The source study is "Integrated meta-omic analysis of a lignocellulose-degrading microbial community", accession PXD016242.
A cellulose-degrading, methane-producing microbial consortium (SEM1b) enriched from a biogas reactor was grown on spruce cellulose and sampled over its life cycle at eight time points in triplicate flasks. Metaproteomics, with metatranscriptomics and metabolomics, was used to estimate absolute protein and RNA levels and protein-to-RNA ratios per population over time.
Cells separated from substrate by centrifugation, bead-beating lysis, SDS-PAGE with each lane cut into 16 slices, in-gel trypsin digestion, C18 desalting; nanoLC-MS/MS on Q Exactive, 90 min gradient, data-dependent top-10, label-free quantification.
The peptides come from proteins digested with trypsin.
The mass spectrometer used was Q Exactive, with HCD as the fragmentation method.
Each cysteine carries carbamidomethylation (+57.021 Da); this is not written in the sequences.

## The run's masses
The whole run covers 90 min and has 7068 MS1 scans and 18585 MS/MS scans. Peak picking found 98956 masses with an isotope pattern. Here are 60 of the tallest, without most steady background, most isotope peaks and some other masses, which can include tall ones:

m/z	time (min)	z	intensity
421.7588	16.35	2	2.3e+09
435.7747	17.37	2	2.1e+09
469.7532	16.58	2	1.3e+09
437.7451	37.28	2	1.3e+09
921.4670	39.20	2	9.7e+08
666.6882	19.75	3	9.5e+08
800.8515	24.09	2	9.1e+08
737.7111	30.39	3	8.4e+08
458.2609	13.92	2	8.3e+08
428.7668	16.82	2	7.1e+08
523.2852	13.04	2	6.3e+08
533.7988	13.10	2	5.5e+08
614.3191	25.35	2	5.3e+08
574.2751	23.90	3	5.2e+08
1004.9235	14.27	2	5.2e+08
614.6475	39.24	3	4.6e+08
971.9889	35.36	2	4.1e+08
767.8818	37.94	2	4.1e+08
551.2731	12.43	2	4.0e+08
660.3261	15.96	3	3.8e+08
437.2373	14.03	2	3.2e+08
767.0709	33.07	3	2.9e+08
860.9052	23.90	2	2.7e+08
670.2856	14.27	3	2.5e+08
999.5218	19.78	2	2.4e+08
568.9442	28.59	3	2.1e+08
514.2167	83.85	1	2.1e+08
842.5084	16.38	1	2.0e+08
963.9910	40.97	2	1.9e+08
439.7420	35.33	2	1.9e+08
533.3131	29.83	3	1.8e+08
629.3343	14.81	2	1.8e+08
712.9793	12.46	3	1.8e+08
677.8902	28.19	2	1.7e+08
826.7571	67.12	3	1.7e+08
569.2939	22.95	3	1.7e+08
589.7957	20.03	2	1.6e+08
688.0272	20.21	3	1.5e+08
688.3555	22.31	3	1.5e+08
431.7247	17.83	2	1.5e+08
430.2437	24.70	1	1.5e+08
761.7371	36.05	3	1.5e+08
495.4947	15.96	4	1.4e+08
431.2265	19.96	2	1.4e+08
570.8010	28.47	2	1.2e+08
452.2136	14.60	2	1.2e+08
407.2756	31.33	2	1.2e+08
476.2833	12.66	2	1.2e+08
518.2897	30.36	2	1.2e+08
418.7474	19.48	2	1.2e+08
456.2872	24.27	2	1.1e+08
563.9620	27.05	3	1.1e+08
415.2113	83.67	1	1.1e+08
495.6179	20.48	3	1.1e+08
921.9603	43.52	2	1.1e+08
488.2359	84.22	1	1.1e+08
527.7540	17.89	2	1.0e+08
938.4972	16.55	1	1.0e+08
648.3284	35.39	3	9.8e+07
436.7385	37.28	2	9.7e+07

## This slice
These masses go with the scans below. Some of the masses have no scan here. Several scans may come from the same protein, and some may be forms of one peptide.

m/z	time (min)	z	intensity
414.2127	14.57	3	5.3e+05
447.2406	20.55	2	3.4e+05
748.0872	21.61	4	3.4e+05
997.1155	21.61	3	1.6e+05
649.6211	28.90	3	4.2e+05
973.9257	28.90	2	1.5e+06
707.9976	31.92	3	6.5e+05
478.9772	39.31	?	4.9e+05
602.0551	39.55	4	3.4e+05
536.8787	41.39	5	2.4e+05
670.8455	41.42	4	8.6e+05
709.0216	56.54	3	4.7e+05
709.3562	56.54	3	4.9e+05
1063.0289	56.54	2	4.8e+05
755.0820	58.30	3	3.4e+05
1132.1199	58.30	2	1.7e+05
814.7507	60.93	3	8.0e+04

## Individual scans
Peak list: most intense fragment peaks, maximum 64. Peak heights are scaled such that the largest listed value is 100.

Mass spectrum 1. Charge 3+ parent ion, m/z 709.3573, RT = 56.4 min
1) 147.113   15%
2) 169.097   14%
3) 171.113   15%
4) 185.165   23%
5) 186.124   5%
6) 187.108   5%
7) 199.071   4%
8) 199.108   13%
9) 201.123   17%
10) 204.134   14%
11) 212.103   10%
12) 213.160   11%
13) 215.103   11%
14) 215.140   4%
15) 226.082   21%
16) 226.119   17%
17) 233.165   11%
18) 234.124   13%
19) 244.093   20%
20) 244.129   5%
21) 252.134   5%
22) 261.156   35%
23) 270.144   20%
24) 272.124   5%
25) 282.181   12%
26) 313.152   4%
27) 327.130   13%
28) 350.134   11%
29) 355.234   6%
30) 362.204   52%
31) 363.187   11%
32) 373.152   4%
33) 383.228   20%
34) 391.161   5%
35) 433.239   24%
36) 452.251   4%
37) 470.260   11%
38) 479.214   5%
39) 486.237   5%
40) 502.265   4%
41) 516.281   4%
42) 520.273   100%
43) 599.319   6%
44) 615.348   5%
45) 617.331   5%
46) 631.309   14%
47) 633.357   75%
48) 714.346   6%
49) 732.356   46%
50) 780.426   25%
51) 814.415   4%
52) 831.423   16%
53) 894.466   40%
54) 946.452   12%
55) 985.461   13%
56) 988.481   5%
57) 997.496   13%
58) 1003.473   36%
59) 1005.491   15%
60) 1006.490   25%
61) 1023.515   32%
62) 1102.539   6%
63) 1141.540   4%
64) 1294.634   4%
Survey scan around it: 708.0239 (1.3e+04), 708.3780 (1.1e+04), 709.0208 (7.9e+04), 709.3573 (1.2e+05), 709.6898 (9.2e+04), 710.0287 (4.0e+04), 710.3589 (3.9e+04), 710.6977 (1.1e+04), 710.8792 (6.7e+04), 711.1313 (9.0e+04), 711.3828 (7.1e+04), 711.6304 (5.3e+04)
Identified fragments:
y1+: 147.113
y2+: 204.134
y3+: 261.156
y4+: 362.204
y5+: 433.239
y6+: 520.273
y7+: 633.357
y8+: 780.426
y9+: 894.466
y10+: 1023.515
y13+: 1294.634
b2+: 199.108
b3+: 270.144
b4+: 383.228
b5+: 470.260
b6+: 617.331
b7+: 732.356
b8+: 831.423
b9+: 946.452
b10+: 1003.473
b11+: 1102.539
y2-H2O+: 186.124
y2-NH3+: 187.108
y3-NH3+: 244.129
y6-H2O+: 502.265
y7-H2O+: 615.348
y10-H2O+: 1005.491
y10-NH3+: 1006.490
b3-H2O+: 252.134
b5-H2O+: 452.251
b6-H2O+: 599.319
b7-H2O+: 714.346
b10-H2O+: 985.461
a2+: 171.113
a4+: 355.234
internal PA: 169.097
internal LS: 201.123
internal DV: 215.103
internal EN-H2O: 226.082
internal EN: 244.093
internal VDG: 272.124
internal PAL: 282.181
internal SFD: 350.134
internal ENF-H2O: 373.152
internal ENF: 391.161
internal PALSF: 516.281
internal PALSFD: 631.309
Proposed peptide: TPALSFDVDGVENFLSATGGK at M+1
Match probability: 0.98
Source protein: Zn-dependent hydrolase of the beta-lactamase fold-like protein (Cthe_1933, A3DGS2, Acetivibrio thermocellus)

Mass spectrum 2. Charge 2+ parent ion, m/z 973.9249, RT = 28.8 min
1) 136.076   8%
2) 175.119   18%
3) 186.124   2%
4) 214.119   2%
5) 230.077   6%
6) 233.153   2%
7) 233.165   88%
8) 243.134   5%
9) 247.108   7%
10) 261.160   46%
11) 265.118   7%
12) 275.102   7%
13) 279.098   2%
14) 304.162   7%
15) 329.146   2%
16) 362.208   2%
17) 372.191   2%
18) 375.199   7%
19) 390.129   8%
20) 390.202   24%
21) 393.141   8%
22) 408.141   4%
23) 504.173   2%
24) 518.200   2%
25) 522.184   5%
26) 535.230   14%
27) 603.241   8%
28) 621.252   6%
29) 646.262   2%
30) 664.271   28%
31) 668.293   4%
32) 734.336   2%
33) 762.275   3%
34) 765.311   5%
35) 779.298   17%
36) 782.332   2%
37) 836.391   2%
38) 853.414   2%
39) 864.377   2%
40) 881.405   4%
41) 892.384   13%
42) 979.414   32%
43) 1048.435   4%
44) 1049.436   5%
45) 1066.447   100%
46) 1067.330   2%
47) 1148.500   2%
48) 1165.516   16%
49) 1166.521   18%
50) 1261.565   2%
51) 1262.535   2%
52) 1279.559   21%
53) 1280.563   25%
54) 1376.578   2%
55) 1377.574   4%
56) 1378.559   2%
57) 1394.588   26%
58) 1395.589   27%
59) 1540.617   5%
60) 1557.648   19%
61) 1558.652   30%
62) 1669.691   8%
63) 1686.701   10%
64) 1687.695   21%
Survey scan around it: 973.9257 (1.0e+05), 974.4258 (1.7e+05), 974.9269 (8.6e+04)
Identified fragments:
y1+: 175.119
y2+: 304.162
y3+: 375.199
y4+: 535.230
y5+: 664.271
y6+: 779.298
y7+: 892.384
y8+: 979.414
y9+: 1066.447
y10+: 1165.516
y11+: 1279.559
y12+: 1394.588
y13+: 1557.648
y14+: 1686.701
b2+: 261.160
b3+: 390.202
b5+: 668.293
b6+: 782.332
b7+: 881.405
y4-NH3+: 518.200
y5-H2O+: 646.262
y6-NH3+: 762.275
y9-H2O+: 1048.435
y11-NH3+: 1262.535
y12-H2O+: 1376.578
y13-NH3+: 1540.617
b3-H2O+: 372.191
b6-NH3+: 765.311
b7-NH3+: 864.377
b12-NH3+: 1395.589
a2+: 233.165
a3+: 362.208
a7+: 853.414
internal NV-CO: 186.124
internal NV: 214.119
internal DN: 230.077
internal IE: 243.134
internal YD: 279.098
internal DNV: 329.146
internal EYD-H2O: 390.129
internal YDN: 393.141
internal EYD: 408.141
internal EYDN: 522.184
Y immonium: 136.076
y9-H2O+ iso1: 1049.436
y10+ iso1: 1166.521
y11+ iso1: 1280.563
y13+ iso1: 1558.652
Proposed peptide: FIEYDNVSSLDECAER
Match probability: 0.99
Source protein: Uncharacterized protein (Cthe_1837, A3DGH9, Acetivibrio thermocellus)

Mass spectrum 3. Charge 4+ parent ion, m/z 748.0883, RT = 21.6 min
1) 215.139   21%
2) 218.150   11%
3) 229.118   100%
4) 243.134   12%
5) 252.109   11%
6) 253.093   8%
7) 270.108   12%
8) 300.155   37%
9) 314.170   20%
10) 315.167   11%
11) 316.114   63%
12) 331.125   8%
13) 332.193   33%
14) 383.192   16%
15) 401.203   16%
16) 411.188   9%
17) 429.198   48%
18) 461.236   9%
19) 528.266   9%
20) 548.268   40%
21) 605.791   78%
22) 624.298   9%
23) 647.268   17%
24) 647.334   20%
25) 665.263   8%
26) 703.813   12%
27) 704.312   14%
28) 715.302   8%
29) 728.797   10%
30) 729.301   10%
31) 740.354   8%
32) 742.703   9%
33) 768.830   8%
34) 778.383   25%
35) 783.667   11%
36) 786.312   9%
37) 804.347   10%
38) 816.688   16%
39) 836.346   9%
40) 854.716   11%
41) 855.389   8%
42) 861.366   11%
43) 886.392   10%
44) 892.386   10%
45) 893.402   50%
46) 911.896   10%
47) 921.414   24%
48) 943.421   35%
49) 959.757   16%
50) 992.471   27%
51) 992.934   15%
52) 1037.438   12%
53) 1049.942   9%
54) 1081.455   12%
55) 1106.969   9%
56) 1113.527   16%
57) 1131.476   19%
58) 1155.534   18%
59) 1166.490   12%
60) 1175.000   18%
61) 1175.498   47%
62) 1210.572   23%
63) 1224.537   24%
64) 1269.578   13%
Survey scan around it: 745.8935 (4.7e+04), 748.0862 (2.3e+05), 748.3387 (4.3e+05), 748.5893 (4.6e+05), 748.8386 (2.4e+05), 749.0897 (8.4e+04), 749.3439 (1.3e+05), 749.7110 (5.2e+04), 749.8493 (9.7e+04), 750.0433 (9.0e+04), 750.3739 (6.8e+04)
Identified fragments:
y2+: 218.150
y3+: 332.193
y4+: 461.236
y5+: 548.268
y6+: 647.334
y7+: 778.383
y8+: 893.402
y9+: 992.471
y10+: 1155.534
y11+: 1269.578
y17++: 1037.438
y19++: 1131.476
y20++: 1175.000
y20+++: 783.667
y21++: 1224.537
y21+++: 816.688
b2+: 229.118
b3+: 300.155
b4+: 429.198
y3-NH3+: 315.167
y20-NH3++: 1166.490
b4-H2O+: 411.188
a4+: 401.203
internal EI-CO: 215.139
internal EI: 243.134
internal HN: 252.109
internal HD: 253.093
internal AEI: 314.170
internal DAE: 316.114
internal SEN: 331.125
y20++ iso1: 1175.498
Proposed peptide: IDAEIVSTSHDHYDHNYVDMVSENAK
Match probability: 0.99
Source protein: Zn-dependent hydrolase of the beta-lactamase fold-like protein (Cthe_1933, A3DGS2, Acetivibrio thermocellus)

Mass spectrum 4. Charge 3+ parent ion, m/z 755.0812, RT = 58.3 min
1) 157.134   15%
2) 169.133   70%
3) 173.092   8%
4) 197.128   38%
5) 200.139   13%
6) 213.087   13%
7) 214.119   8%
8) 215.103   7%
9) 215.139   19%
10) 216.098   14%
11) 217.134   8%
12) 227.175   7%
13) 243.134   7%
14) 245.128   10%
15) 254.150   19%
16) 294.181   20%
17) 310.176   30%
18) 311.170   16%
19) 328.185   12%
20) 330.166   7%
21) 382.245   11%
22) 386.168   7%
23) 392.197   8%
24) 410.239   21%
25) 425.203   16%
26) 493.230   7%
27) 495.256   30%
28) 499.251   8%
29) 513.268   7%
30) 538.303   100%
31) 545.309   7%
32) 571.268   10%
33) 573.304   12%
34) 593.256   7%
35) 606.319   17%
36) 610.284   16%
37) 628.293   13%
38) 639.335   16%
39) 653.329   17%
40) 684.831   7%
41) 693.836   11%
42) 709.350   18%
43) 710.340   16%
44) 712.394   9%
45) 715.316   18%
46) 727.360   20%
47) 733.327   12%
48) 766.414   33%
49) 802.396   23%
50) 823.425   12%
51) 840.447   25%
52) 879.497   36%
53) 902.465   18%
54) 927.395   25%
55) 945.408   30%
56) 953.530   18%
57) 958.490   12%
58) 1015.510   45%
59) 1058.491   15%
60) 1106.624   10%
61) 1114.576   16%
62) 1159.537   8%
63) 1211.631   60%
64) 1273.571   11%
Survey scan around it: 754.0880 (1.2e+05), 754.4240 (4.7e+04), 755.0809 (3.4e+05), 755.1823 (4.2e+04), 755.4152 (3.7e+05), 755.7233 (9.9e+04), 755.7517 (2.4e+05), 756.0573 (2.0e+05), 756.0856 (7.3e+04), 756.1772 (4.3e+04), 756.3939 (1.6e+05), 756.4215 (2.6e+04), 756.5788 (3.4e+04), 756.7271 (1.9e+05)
Identified fragments:
y2+: 310.176
y3+: 425.203
y5+: 639.335
y6+: 802.396
y8+: 958.490
y9+: 1015.510
y10+: 1114.576
y11+: 1211.631
y11++: 606.319
y13++: 712.394
b2+: 243.134
b5+: 513.268
b6+: 628.293
b7+: 727.360
b8+: 840.447
b9+: 953.530
y9-H2O++: 499.251
b5-H2O+: 495.256
b6-H2O+: 610.284
b7-H2O+: 709.350
b7-NH3+: 710.340
b8-NH3+: 823.425
a2+: 215.139
internal VGG: 214.119
internal PVG: 254.150
internal PVGG: 311.170
internal DVL: 328.185
internal TID: 330.166
internal GNVD: 386.168
internal PVGGV: 410.239
internal YTID: 493.230
internal PVGGVY: 573.304
Proposed peptide: EIGNVDVLLVPVGGVYTIDYK
Match probability: 0.99
Source protein: Zn-dependent hydrolase of the beta-lactamase fold-like protein (Cthe_1933, A3DGS2, Acetivibrio thermocellus)

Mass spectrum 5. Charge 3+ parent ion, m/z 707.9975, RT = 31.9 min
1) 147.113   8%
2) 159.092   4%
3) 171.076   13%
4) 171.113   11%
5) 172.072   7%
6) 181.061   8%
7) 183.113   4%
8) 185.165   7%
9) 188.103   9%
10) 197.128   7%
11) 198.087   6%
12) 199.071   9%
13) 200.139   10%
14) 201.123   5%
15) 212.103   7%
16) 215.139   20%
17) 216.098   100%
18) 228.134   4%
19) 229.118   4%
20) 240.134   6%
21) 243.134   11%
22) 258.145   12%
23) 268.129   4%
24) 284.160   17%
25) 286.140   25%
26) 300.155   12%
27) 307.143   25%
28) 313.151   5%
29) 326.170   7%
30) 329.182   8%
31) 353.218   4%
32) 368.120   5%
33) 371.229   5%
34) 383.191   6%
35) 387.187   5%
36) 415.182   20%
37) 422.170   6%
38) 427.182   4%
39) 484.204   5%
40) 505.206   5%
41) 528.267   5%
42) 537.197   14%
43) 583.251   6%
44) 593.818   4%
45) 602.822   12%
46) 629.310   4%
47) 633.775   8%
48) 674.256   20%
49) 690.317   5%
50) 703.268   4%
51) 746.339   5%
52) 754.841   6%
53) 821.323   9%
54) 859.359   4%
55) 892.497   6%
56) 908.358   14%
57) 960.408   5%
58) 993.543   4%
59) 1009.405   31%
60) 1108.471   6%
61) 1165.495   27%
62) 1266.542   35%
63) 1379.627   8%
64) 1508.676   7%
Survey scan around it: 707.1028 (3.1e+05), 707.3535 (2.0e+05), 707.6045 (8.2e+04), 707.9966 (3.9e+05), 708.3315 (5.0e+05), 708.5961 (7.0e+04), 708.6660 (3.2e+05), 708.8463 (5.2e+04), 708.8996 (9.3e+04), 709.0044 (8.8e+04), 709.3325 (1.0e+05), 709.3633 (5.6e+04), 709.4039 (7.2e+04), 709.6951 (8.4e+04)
Identified fragments:
y1+: 147.113
y2+: 307.143
y3+: 422.170
y4+: 537.197
y5+: 674.256
y6+: 821.323
y7+: 908.358
y8+: 1009.405
y8++: 505.206
y9+: 1108.471
y10+: 1165.495
y10++: 583.251
y11+: 1266.542
y11++: 633.775
y12+: 1379.627
y12++: 690.317
y13+: 1508.676
y13++: 754.841
b2+: 216.098
b3+: 329.182
b2-H2O+: 198.087
b2-NH3+: 199.071
b4-NH3+: 427.182
b5-NH3+: 484.204
a2+: 188.103
internal GI: 171.113
internal VT-H2O: 183.113
internal IT-H2O: 197.128
internal NI-CO: 200.139
internal VT: 201.123
internal IT: 215.139
internal NI: 228.134
internal ID: 229.118
internal TGV-H2O: 240.134
internal IE: 243.134
internal TGV: 258.145
internal IDG: 286.140
internal GIE: 300.155
internal HDD: 368.120
internal ITGV: 371.229
internal DGIE: 415.182
Proposed peptide: TNIDGIEITGVTSFHDDCK
Match probability: 0.99
Source protein: Zn-dependent hydrolase of the beta-lactamase fold-like protein (Cthe_1933, A3DGS2, Acetivibrio thermocellus)

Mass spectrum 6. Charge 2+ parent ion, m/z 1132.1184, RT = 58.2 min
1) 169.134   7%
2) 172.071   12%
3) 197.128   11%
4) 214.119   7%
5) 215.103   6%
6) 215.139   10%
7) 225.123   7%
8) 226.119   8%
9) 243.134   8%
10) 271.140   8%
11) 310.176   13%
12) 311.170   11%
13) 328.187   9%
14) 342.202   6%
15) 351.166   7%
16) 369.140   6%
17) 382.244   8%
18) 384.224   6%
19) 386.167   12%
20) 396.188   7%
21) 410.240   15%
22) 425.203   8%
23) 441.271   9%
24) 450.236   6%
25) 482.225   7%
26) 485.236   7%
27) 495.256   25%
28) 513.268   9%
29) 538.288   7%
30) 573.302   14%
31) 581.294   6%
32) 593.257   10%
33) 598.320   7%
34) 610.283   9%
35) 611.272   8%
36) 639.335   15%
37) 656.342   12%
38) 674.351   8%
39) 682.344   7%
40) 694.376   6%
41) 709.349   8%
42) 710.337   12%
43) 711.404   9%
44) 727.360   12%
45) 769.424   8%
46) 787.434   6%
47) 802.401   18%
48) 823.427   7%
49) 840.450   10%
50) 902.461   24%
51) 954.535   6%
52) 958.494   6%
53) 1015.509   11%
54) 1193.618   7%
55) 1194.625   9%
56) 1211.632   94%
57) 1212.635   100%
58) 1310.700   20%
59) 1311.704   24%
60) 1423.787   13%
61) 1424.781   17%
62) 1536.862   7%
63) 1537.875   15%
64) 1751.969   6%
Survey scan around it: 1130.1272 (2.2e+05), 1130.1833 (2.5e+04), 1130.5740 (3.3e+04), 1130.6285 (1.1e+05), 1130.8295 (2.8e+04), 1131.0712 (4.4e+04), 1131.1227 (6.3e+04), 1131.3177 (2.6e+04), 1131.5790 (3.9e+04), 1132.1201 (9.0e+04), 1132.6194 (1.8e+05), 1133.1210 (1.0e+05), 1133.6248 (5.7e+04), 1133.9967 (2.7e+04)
The same neutral mass as scan 4, in a different charge state and at about the same time. Recurring here: scan 4's b8+, y2+, y3+, y5+, y6+, y8+, y9+ and y11+.
Identified fragments:
y2+: 310.176
y3+: 425.203
y4+: 538.288
y5+: 639.335
y6+: 802.401
y8+: 958.494
y9+: 1015.509
y11+: 1211.632
y12+: 1310.700
y13+: 1423.787
y14+: 1536.862
b2+: 243.134
b5+: 513.268
b7+: 727.360
b8+: 840.450
y11-H2O+: 1193.618
b2-H2O+: 225.123
b4-H2O+: 396.188
b5-H2O+: 495.256
b6-H2O+: 610.283
b6-NH3+: 611.272
b7-H2O+: 709.349
b7-NH3+: 710.337
b8-NH3+: 823.427
a2+: 215.139
internal VP-CO: 169.134
internal GN: 172.071
internal VP: 197.128
internal NV: 214.119
internal VD: 215.103
internal GNV: 271.140
internal PVGG: 311.170
internal DVL: 328.187
internal IGNV: 384.224
internal GNVD: 386.167
internal PVGGV: 410.240
internal DVLL: 441.271
internal PVGGVY: 573.302
y11-H2O+ iso1: 1194.625
y11+ iso1: 1212.635
y12+ iso1: 1311.704
y13+ iso1: 1424.781
Proposed peptide: EIGNVDVLLVPVGGVYTIDYK
Match probability: 0.99
Source protein: Zn-dependent hydrolase of the beta-lactamase fold-like protein (Cthe_1933, A3DGS2, Acetivibrio thermocellus)

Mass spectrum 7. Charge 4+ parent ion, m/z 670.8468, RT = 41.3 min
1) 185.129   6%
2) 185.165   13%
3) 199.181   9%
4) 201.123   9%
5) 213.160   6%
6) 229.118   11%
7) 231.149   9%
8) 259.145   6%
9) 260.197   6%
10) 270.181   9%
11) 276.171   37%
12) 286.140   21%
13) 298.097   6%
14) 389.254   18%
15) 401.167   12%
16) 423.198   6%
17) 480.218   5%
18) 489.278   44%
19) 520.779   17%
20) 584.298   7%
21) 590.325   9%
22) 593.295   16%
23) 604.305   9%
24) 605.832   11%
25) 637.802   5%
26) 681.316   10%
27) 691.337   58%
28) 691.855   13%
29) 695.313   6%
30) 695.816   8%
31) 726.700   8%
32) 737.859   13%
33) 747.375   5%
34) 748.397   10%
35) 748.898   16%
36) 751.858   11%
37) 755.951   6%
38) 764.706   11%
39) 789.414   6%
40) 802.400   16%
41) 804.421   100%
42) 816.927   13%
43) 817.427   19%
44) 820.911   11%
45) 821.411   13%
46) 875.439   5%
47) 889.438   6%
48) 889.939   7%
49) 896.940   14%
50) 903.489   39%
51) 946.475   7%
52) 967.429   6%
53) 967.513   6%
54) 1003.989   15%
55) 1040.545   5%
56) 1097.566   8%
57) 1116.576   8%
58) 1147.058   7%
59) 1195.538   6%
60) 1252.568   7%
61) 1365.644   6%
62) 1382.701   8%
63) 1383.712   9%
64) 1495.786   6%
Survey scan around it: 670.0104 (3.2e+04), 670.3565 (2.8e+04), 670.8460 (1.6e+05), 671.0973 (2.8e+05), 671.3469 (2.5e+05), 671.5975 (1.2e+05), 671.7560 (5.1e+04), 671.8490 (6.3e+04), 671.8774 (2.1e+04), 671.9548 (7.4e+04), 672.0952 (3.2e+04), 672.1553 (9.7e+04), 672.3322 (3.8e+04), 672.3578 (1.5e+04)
Identified fragments:
y4+: 489.278
y5+: 604.305
y6+: 691.337
y7+: 804.421
y8+: 903.489
y9+: 1040.545
y9++: 520.779
y10+: 1097.566
y11++: 605.832
y13+: 1382.701
y13++: 691.855
y14+: 1495.786
y14++: 748.397
y15++: 816.927
y16++: 896.940
y17++: 946.475
y18++: 1003.989
y21+++: 764.706
y22+++: 802.400
b2+: 276.171
b3+: 389.254
b7+: 789.414
b10++: 593.295
b15++: 820.911
b16++: 889.438
b2-NH3+: 259.145
internal VL-CO: 185.165
internal LS: 201.123
internal VL: 213.160
internal ID: 229.118
internal IDG: 286.140
internal CH: 298.097
internal DGID: 401.167
internal HLGD: 423.198
y14++ iso1: 748.898
y15++ iso1: 817.427
b15++ iso1: 821.411
b16++ iso1: 889.939
y13+ iso1: 1383.712
Proposed peptide: FKIDGIDVCHLGDLGHVLSDSQVR
Match probability: 0.99
Source protein: Zn-dependent hydrolase of the beta-lactamase fold-like protein (Cthe_1933, A3DGS2, Acetivibrio thermocellus)

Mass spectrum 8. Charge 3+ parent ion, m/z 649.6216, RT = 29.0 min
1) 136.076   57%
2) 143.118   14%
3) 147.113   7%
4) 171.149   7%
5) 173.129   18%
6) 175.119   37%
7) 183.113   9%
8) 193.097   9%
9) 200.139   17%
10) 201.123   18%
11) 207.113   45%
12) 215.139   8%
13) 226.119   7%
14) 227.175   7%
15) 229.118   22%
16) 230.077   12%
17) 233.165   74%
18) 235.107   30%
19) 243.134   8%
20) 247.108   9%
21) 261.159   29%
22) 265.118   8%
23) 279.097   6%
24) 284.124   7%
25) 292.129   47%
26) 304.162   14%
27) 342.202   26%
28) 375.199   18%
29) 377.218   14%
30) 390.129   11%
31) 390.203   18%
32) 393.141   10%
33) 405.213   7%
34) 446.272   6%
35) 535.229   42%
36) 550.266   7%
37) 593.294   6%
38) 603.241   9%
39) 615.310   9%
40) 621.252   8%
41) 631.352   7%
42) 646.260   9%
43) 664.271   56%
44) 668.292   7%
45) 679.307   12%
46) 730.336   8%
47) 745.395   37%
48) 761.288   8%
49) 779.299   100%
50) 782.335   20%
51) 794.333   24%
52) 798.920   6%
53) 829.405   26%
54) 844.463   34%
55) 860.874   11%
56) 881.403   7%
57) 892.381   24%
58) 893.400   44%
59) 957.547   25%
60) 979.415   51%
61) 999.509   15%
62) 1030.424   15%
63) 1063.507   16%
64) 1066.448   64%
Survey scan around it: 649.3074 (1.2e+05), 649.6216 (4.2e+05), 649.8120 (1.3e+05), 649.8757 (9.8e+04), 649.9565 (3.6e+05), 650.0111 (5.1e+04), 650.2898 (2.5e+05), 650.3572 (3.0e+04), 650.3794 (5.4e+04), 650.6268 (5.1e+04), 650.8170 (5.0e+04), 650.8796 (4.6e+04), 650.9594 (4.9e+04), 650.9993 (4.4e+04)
Same neutral mass as scan 2, in a different charge state and at about the same time. The peaks in common include that scan's y2+, y3+, y4+, y5+, y6+, y7+, y8+ and y9+.
Identified fragments:
y1+: 175.119
y2+: 304.162
y3+: 375.199
y4+: 535.229
y5+: 664.271
y6+: 779.299
y7+: 892.381
y8+: 979.415
y9+: 1066.448
b2+: 261.159
b3+: 390.203
b5+: 668.292
b6+: 782.335
b7+: 881.403
y5-H2O+: 646.260
y6-H2O+: 761.288
a2+: 233.165
internal SL-CO: 173.129
internal SL-H2O: 183.113
internal SL: 201.123
internal IE-CO: 215.139
internal DN: 230.077
internal IE: 243.134
internal YD: 279.097
internal YDN: 393.141
Y immonium: 136.076
Proposed peptide: FIEYDNVSSLDECAER
Match probability: 0.99
Source protein: Uncharacterized protein (Cthe_1837, A3DGH9, Acetivibrio thermocellus)
Probable second peptide in the scan: IDILVNNAGITR (2+), giving b2+ 229.118, b3+ 342.202, y4+ 446.272, y6+ 631.352, y7+ 745.395, y8+ 844.463, y9+ 957.547

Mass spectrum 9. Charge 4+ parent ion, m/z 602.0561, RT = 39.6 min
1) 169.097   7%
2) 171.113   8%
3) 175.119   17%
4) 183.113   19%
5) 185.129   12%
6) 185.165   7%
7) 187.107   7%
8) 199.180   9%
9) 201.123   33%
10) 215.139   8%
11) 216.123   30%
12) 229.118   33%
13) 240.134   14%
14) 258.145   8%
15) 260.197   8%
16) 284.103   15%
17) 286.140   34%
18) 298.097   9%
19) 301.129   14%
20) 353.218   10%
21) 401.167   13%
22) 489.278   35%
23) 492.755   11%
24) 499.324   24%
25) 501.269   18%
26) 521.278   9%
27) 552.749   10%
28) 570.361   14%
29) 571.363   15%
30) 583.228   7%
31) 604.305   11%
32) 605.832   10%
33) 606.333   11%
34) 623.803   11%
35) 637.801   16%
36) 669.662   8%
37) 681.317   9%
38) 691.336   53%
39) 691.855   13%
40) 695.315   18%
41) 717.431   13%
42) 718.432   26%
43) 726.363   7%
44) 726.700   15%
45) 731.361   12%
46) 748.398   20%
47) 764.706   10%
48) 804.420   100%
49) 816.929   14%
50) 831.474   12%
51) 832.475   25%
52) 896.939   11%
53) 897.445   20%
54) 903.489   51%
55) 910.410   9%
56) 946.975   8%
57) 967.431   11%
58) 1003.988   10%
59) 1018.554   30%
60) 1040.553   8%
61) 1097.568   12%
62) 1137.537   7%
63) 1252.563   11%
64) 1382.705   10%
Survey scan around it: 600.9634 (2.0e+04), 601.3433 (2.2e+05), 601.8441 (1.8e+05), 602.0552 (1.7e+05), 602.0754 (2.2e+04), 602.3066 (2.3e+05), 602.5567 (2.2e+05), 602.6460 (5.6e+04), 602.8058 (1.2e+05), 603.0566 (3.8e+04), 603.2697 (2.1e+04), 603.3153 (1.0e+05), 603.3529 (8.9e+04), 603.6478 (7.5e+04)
Compared with scan 7, this peptide measures about 275.16 Da lighter. Recurring here: that scan's y11++, y13+, y13++, y14++, y15++, y16++, y18++ and y21+++.
Identified fragments:
y1+: 175.119
y4+: 489.278
y5+: 604.305
y6+: 691.336
y7+: 804.420
y8+: 903.489
y9+: 1040.553
y10+: 1097.568
y11++: 605.832
y13+: 1382.705
y13++: 691.855
y14++: 748.398
y15++: 816.929
y16++: 896.939
y18++: 1003.988
y18+++: 669.662
y20+++: 726.363
y21+++: 764.706
b2+: 229.118
b3+: 286.140
b8+: 910.410
a2+: 201.123
a3+: 258.145
internal GI: 171.113
internal CH: 298.097
internal DGID: 401.167
y11++ iso1: 606.333
y20+++ iso1: 726.700
y16++ iso1: 897.445
Proposed peptide: IDGIDVCHLGDLGHVLSDSQVR
Match probability: 0.99
Source protein: Zn-dependent hydrolase of the beta-lactamase fold-like protein (Cthe_1933, A3DGS2, Acetivibrio thermocellus)
Probable second peptide in the scan: AIWNFAPAALK (2+), giving b2+ 185.129, y2+ 260.197, y5+ 499.324, y6+ 570.361, y7+ 717.431, y8+ 831.474

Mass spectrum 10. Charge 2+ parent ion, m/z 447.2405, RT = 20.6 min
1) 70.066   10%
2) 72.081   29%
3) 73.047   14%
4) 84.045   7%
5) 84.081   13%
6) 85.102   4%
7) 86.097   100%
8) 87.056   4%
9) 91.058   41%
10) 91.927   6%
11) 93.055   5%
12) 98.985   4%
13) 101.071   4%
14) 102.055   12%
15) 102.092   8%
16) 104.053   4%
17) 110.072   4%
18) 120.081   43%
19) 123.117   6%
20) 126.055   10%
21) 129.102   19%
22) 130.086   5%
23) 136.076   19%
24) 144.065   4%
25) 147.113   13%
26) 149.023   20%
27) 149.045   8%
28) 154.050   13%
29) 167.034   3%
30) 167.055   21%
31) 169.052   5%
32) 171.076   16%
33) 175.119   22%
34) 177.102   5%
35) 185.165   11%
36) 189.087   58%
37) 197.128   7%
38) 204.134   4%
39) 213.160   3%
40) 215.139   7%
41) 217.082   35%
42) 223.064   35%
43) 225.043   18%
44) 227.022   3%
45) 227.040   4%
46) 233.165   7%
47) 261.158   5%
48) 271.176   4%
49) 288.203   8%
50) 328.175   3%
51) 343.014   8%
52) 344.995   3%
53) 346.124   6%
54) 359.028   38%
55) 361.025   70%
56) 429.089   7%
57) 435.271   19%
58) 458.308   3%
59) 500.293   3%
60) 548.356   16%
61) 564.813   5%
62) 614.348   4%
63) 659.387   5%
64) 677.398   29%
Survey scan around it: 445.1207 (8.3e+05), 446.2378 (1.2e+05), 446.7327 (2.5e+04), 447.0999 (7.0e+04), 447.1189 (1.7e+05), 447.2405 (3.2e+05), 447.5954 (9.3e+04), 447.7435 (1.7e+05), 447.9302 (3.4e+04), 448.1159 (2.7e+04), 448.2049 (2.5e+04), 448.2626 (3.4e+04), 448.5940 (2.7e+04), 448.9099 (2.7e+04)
Identified fragments:
y1+: 175.119
y2+: 288.203
y3+: 435.271
y4+: 548.356
y5+: 677.398
b2+: 217.082
b3+: 346.124
y2-NH3+: 271.176
y5-H2O+: 659.387
a2+: 189.087
E-H2O immonium: 84.045
L/I immonium: 86.097
E immonium: 102.055
F immonium: 120.081
Proposed peptide: SEEIFLR
Match probability: 0.98
Source protein: Nucleotidyltransferase domain-containing protein (Cthe_1042, A3DE95, Acetivibrio thermocellus)

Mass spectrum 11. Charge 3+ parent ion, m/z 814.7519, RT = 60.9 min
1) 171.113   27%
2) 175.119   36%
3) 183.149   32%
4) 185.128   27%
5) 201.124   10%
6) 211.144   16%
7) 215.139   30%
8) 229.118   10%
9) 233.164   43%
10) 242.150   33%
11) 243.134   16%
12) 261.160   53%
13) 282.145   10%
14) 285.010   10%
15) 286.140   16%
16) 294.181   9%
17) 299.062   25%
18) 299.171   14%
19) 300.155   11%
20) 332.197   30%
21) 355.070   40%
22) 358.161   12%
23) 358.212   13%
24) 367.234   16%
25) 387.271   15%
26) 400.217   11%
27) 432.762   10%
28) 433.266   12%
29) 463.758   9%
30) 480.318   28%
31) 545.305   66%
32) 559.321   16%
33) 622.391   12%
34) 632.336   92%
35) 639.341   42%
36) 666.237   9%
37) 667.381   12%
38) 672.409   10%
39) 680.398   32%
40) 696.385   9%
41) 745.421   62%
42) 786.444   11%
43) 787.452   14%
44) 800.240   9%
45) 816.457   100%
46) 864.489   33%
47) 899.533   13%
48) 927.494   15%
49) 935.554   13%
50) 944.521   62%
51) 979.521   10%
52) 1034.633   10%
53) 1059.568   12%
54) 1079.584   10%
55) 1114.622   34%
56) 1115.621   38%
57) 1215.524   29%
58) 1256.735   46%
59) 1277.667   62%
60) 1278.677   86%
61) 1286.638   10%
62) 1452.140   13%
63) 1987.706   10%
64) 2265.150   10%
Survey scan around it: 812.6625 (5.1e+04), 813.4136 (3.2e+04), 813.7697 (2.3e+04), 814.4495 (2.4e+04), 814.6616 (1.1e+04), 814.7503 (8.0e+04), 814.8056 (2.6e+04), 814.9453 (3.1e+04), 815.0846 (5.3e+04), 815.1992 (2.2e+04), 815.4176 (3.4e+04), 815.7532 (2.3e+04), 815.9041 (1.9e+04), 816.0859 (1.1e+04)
Identified fragments:
y1+: 175.119
y5+: 545.305
y6+: 632.336
y7+: 745.421
y8+: 816.457
y9+: 944.521
y11+: 1114.622
b2+: 261.160
b3+: 332.197
b12+: 1215.524
y3-NH3+: 400.217
y9-NH3+: 927.494
y9-H2O++: 463.758
a2+: 233.164
internal GAL: 242.150
internal DIG: 286.140
internal GLQ: 299.171
y11+ iso1: 1115.621
Proposed peptide: FIAFAGDGGTYDIGLQALSGALER
Match probability: 0.90
Source protein: Pyruvate synthase subunit PorB (Pyruvate oxidoreductasebeta chain) (POR) (Pyruvic-ferredoxin oxidoreductase subunit beta) (COPRO5265_1196, B5Y9Q7, Coprothermobacter proteolyticus)

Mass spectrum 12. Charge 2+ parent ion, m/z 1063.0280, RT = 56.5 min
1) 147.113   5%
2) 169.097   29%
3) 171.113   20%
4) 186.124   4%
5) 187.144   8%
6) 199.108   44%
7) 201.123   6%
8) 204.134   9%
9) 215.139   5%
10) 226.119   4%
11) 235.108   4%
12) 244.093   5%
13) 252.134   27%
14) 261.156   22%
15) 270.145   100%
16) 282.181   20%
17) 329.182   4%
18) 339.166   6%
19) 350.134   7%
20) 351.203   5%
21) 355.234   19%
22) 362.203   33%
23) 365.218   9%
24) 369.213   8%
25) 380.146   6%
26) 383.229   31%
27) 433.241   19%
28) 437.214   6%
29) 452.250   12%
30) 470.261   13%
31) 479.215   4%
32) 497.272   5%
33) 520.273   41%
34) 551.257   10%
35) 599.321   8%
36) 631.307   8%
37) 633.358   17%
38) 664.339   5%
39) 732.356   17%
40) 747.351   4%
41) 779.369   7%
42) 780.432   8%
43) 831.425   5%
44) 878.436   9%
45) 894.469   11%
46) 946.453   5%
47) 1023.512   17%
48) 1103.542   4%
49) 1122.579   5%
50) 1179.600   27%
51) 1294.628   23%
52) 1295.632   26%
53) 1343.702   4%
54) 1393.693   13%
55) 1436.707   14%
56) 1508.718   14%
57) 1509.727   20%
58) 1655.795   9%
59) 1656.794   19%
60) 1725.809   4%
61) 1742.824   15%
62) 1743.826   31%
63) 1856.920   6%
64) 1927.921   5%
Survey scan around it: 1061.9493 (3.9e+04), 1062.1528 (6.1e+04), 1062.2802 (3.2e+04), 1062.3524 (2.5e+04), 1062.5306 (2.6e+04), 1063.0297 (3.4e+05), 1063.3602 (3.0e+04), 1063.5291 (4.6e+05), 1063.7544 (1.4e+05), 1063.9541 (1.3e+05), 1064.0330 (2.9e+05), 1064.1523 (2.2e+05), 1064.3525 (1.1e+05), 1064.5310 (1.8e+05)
Identified fragments:
y1+: 147.113
y2+: 204.134
y3+: 261.156
y4+: 362.203
y5+: 433.241
y6+: 520.273
y7+: 633.358
y8+: 780.432
y9+: 894.469
y10+: 1023.512
y11+: 1122.579
y12+: 1179.600
y13+: 1294.628
y14+: 1393.693
y15+: 1508.718
y16+: 1655.795
y17+: 1742.824
b2+: 199.108
b3+: 270.145
b4+: 383.229
b5+: 470.261
b7+: 732.356
b8+: 831.425
b9+: 946.453
y2-H2O+: 186.124
y17-NH3+: 1725.809
b3-H2O+: 252.134
b4-H2O+: 365.218
b5-H2O+: 452.250
b6-H2O+: 599.321
a2+: 171.113
a4+: 355.234
internal PA: 169.097
internal LS: 201.123
internal SF: 235.108
internal EN: 244.093
internal PAL: 282.181
internal SFD: 350.134
internal PALS: 369.213
internal PALSFD: 631.307
y13+ iso1: 1295.632
y15+ iso1: 1509.727
Proposed peptide: TPALSFDVDGVENFLSATGGK
Match probability: 0.99
Source protein: Zn-dependent hydrolase of the beta-lactamase fold-like protein (Cthe_1933, A3DGS2, Acetivibrio thermocellus)

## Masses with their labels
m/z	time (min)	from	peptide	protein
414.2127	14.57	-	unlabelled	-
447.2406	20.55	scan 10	SEEIFLR	Nucleotidyltransferase domain-containing protein (A3DE95)
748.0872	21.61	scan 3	IDAEIVSTSHDHYDHNYVDMVSENAK	Zn-dependent hydrolase of the beta-lactamase fold-like protein (A3DGS2)
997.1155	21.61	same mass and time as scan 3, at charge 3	IDAEIVSTSHDHYDHNYVDMVSENAK	Zn-dependent hydrolase of the beta-lactamase fold-like protein (A3DGS2)
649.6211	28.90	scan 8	FIEYDNVSSLDECAER	Uncharacterized protein (A3DGH9)
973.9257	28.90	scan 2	FIEYDNVSSLDECAER	Uncharacterized protein (A3DGH9)
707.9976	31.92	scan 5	TNIDGIEITGVTSFHDDCK	Zn-dependent hydrolase of the beta-lactamase fold-like protein (A3DGS2)
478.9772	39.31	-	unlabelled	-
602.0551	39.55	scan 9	IDGIDVCHLGDLGHVLSDSQVR	Zn-dependent hydrolase of the beta-lactamase fold-like protein (A3DGS2)
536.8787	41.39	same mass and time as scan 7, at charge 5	FKIDGIDVCHLGDLGHVLSDSQVR	Zn-dependent hydrolase of the beta-lactamase fold-like protein (A3DGS2)
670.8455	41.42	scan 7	FKIDGIDVCHLGDLGHVLSDSQVR	Zn-dependent hydrolase of the beta-lactamase fold-like protein (A3DGS2)
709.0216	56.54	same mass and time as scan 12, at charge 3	TPALSFDVDGVENFLSATGGK	Zn-dependent hydrolase of the beta-lactamase fold-like protein (A3DGS2)
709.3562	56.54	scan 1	TPALSFDVDGVENFLSATGGK at M+1	Zn-dependent hydrolase of the beta-lactamase fold-like protein (A3DGS2)
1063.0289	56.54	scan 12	TPALSFDVDGVENFLSATGGK	Zn-dependent hydrolase of the beta-lactamase fold-like protein (A3DGS2)
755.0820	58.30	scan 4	EIGNVDVLLVPVGGVYTIDYK	Zn-dependent hydrolase of the beta-lactamase fold-like protein (A3DGS2)
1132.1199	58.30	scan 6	EIGNVDVLLVPVGGVYTIDYK	Zn-dependent hydrolase of the beta-lactamase fold-like protein (A3DGS2)
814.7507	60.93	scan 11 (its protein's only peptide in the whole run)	FIAFAGDGGTYDIGLQALSGALER	Pyruvate synthase subunit PorB (Pyruvate oxidoreductasebeta chain) (POR) (Pyruvic-ferredoxin oxidoreductase subunit beta) (B5Y9Q7) (rests on one peptide)

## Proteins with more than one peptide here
- Scans 1, 3, 4, 5, 6, 7, 9 and 12: 6 peptides of Zn-dependent hydrolase of the beta-lactamase fold-like protein (Cthe_1933, A3DGS2, Acetivibrio thermocellus). These scans cover residues 37-62, 70-88, 100-144 and 165-185 of its 211 residues.